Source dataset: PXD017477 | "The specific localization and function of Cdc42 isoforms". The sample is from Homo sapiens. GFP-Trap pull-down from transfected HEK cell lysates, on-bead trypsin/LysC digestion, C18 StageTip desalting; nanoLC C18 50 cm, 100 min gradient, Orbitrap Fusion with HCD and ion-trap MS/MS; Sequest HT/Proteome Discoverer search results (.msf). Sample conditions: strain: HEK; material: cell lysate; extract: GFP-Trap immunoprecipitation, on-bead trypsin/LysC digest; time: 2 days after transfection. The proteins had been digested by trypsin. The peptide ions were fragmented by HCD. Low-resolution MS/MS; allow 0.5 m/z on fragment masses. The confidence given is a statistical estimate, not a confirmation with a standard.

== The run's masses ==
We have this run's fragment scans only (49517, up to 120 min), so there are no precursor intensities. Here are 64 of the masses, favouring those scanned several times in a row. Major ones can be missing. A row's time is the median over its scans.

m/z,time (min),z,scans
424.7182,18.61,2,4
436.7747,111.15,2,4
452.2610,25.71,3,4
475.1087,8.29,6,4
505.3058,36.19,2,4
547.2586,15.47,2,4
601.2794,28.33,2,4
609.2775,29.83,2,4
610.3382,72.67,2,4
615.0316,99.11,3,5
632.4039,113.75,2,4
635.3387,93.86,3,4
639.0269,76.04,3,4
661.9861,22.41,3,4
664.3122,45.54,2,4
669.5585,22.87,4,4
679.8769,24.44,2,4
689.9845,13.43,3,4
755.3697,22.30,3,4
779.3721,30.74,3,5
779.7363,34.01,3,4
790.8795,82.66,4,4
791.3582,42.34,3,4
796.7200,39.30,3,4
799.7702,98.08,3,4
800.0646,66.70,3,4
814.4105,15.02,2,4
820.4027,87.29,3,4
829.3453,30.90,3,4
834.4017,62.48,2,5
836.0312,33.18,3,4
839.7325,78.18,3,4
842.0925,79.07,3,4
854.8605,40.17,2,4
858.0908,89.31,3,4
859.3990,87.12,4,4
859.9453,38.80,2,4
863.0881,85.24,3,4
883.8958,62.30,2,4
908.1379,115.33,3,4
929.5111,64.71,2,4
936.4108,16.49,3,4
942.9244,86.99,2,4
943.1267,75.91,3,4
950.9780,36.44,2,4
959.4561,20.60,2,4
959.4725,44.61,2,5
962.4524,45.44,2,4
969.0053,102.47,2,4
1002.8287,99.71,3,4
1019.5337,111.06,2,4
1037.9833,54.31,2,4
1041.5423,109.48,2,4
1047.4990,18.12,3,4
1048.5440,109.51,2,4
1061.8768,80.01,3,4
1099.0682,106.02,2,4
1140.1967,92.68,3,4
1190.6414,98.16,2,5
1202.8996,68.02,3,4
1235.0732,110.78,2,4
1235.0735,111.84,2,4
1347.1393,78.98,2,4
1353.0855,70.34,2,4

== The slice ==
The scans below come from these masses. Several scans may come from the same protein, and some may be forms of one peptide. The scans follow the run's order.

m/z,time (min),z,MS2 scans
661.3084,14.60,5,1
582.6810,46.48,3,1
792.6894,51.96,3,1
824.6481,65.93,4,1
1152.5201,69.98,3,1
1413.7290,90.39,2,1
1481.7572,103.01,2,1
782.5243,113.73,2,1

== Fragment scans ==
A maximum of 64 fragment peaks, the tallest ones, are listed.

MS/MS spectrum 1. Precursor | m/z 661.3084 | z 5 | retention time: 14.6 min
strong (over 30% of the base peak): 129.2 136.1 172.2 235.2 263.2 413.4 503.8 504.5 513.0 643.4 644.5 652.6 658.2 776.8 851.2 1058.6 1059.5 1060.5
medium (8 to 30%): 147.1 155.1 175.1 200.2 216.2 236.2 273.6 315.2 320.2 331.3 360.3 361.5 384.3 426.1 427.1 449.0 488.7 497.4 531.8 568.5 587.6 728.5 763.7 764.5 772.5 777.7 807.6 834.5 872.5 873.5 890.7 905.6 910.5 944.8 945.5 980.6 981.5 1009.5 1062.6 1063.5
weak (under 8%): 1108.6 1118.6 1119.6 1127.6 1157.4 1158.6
Peaks accounted for: -
First choice: unknown

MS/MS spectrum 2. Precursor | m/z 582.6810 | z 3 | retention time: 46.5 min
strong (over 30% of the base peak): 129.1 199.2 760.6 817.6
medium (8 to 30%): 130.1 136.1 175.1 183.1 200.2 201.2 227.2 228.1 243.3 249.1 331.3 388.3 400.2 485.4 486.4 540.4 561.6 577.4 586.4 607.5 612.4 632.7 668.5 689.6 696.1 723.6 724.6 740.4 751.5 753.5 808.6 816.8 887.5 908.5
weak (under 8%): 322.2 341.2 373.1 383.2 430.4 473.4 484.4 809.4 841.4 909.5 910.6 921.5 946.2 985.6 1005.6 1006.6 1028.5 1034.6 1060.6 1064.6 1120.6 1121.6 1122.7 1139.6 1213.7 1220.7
Peaks accounted for: 175.1 -> y1 +R, 723.6 -> y6, 1034.6 -> y9 +SSH, 1121.6 -> y10 +S, 561.6 -> y10++, 1220.7 -> y11 +V, 696.1 -> y13++ +GL, 760.6 -> y14++ +E, 816.8 -> y15++ +L, 227.2 -> b2 +IL, 400.2 -> b8++, 1120.6 -> b11 +SHP, 751.5 -> y14-H2O++, 607.5 -> b6-H2O, 1005.6 -> b10-H2O, 199.2 -> a2, 1122.7 -> y10 isotope
First choice: ILEGLVSSSHPLPLKR (prob. 95%)
Source protein: Ubiquitin carboxyl-terminal hydrolase 38 (USP38, Q8NB14)

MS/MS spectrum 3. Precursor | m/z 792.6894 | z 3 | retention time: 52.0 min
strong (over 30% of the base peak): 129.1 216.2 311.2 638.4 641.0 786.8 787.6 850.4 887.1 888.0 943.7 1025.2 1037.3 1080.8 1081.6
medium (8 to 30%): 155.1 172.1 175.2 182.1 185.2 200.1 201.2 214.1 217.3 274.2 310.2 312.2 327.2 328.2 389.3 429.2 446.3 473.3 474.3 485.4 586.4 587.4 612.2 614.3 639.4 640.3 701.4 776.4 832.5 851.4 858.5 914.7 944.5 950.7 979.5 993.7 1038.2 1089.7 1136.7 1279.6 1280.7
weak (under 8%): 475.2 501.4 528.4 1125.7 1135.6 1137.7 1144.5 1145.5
Peaks accounted for: 182.1 -> y1 +Y, 501.4 -> y3 +YR, 638.4 -> y4 +H, 850.4 -> y6 +PD, 1125.7 -> y8 +FK, 1279.6 -> y10 +GP, 640.3 -> y10++, 858.5 -> y14++, 887.1 -> y15++ +G, 943.7 -> y16++ +L, 1025.2 -> y17++ +Y, 200.1 -> b2 +QA, 328.2 -> b3 +Q, 832.5 -> y6-H2O, 310.2 -> b3-H2O, 311.2 -> b3-NH3, 473.3 -> b4-H2O, 474.3 -> b4-NH3, 586.4 -> b5-H2O, 172.1 -> a2, 786.8 -> parent-H2O+++, 475.2 -> b4-NH3 isotope, 639.4 -> y4 isotope, 851.4 -> y6 isotope, 1280.7 -> y10 isotope
First choice: QAQYLGMSCDGPFKPDHYRY (prob. 90%)
Source protein: Adenosylhomocysteinase (AHCY, P23526)

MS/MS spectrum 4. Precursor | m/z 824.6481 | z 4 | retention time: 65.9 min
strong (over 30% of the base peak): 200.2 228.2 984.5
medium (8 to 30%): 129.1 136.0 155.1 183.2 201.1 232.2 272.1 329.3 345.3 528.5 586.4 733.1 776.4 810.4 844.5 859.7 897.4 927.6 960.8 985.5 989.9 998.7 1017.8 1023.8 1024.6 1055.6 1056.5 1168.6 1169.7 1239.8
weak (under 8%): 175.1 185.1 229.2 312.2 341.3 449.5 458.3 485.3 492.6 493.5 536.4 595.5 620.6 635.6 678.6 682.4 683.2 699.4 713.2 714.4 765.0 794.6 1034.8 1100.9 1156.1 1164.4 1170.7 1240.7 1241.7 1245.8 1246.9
Peaks accounted for: 175.1 -> y1 +R, 232.2 -> y2 +G, 345.3 -> y3 +L, 458.3 -> y4 +L, 595.5 -> y5 +H, 682.4 -> y6 +S, 810.4 -> y7 +Q, 897.4 -> y8 +S, 449.5 -> y8++, 984.5 -> y9 +S, 1055.6 -> y10 +A, 528.5 -> y10++, 1168.6 -> y11 +L, 1239.8 -> y12 +A, 1034.8 -> y19++, 1164.4 -> y21++ +QM, 1245.8 -> y22++ +Y, 960.8 -> y26+++, 989.9 -> y27+++ +S, 1023.8 -> y28+++ +T, 228.2 -> b2 +NI, 329.3 -> b3 +T, 765.0 -> b13++, 312.2 -> b3-NH3, 200.2 -> a2, 136.0 -> Y immonium, 985.5 -> y9 isotope, 1056.5 -> y10 isotope, 1169.7 -> y11 isotope, 1240.7 -> y12 isotope
First choice: NITSTDSSYQMYHQSEALALASSQSHLLGR (prob. 99%)
Source protein: Ubiquitin carboxyl-terminal hydrolase 38 (USP38, Q8NB14)

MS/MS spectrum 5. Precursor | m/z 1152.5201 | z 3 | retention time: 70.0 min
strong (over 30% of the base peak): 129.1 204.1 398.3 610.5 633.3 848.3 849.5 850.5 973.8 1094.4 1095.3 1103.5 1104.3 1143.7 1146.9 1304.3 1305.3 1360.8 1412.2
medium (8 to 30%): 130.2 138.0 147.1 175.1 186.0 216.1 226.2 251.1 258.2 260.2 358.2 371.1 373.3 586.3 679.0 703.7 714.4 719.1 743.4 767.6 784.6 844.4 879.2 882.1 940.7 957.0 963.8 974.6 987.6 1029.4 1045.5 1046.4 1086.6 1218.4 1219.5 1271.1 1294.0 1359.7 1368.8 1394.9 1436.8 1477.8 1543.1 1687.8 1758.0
Peaks accounted for: 147.1 -> y1 +K, 260.2 -> y2 +L, 373.3 -> y3 +L, 1436.8 -> y13, 719.1 -> y13++, 1304.3 -> y23++, 1368.8 -> y24++ +K, 1412.2 -> y25++ +S, 1543.1 -> y27++ +FD, 1029.4 -> y27+++, 1086.6 -> y29+++ +GD, 371.1 -> b4, 633.3 -> b6 +FD, 767.6 -> b14++, 1103.5 -> b20++, 1477.8 -> b27++, 129.1 -> y1-H2O, 1359.7 -> y24-H2O++, 1094.4 -> b20-H2O++, 848.3 -> b8 or y15++, 1218.4 -> b11 or b22++, 1146.9 -> parent-H2O+++
First choice: PTGDFDSKPSWADQ[+0.9840]VEEEGEDDKCVTSELLK (prob. 35%); or PTGDFDSKPSWADQVEEEGEDDKCVTSELLK isolated at M+1 (prob. 20%)
The 1 Da shift has two readings: isotope or deamidation.
Source protein: Eukaryotic translation initiation factor 3 subunit G (EIF3G, O75821), if the peptide is right

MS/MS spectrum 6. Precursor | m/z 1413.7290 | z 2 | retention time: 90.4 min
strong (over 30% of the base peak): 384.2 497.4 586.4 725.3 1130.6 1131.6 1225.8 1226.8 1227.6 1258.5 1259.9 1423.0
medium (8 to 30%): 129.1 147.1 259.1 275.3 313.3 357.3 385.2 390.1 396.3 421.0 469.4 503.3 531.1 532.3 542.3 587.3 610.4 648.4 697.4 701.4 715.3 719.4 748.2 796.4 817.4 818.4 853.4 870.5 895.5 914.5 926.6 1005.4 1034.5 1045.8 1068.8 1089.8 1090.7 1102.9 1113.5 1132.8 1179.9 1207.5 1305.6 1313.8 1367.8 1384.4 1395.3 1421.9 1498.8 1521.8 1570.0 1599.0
Peaks accounted for: 147.1 -> y1 +K, 390.1 -> y4 +GDA, 503.3 -> y5 +L, 1034.5 -> y10, 1131.6 -> y11 +P, 1313.8 -> y25++, 357.3 -> b4, 648.4 -> b7 +GYA, 719.4 -> b8 +A, 129.1 -> y1-H2O, 1113.5 -> y11-H2O, 396.3 -> b5-H2O, 701.4 -> b8-H2O, 818.4 -> y8 or b9
First choice: SLGVGYAAVDNPIFYKPN(deam)TAMLLGDAK (prob. 30%); or SLGVGYAAVDNPIFYKPNTAMLLGDAK isolated at M+1 (prob. 15%)
The 1 Da shift has two readings: isotope or deamidation.
Source protein: NAD(P) transhydrogenase, mitochondrial (NNT, Q13423), if the peptide is right

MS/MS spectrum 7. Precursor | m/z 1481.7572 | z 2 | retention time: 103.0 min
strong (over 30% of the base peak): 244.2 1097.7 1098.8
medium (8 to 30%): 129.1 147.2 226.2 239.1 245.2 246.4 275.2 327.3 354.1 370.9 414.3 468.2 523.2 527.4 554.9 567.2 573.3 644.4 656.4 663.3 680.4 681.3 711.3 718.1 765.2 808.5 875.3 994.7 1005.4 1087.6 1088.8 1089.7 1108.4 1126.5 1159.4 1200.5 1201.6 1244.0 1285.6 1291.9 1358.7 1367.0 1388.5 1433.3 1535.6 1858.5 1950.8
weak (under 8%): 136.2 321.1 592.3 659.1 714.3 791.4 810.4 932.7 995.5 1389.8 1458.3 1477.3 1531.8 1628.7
Peaks accounted for: -
First choice: unassigned

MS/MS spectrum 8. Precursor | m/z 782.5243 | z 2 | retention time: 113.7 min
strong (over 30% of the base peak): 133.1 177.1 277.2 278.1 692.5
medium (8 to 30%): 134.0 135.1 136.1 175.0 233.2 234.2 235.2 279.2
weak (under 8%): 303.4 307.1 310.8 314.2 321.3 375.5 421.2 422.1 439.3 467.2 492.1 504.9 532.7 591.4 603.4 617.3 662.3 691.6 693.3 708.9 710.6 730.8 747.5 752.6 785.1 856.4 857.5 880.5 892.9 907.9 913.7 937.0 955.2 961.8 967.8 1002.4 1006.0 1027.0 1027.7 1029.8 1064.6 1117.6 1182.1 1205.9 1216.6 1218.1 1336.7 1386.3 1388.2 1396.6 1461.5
Peaks accounted for: -
First choice: none found

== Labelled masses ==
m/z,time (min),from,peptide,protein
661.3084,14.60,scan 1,unknown,-
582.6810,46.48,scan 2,ILEGLVSSSHPLPLKR,USP38
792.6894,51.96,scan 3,QAQYLGMSCDGPFKPDHYRY,AHCY
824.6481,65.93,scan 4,NITSTDSSYQMYHQSEALALASSQSHLLGR,USP38
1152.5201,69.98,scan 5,PTGDFDSKPSWADQ[+0.9840]VEEEGEDDKCVTSELLK (only a guess),"EIF3G, if the peptide is right"
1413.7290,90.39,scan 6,SLGVGYAAVDNPIFYKPN(deam)TAMLLGDAK (only a guess),"NNT, if the peptide is right"
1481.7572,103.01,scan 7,unknown,-
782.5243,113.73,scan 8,unknown,-

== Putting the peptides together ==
- Scans 2 and 4: 2 peptides of Ubiquitin carboxyl-terminal hydrolase 38 (USP38, Q8NB14). These scans cover residues 4-19 and 864-893 of its 1042 residues.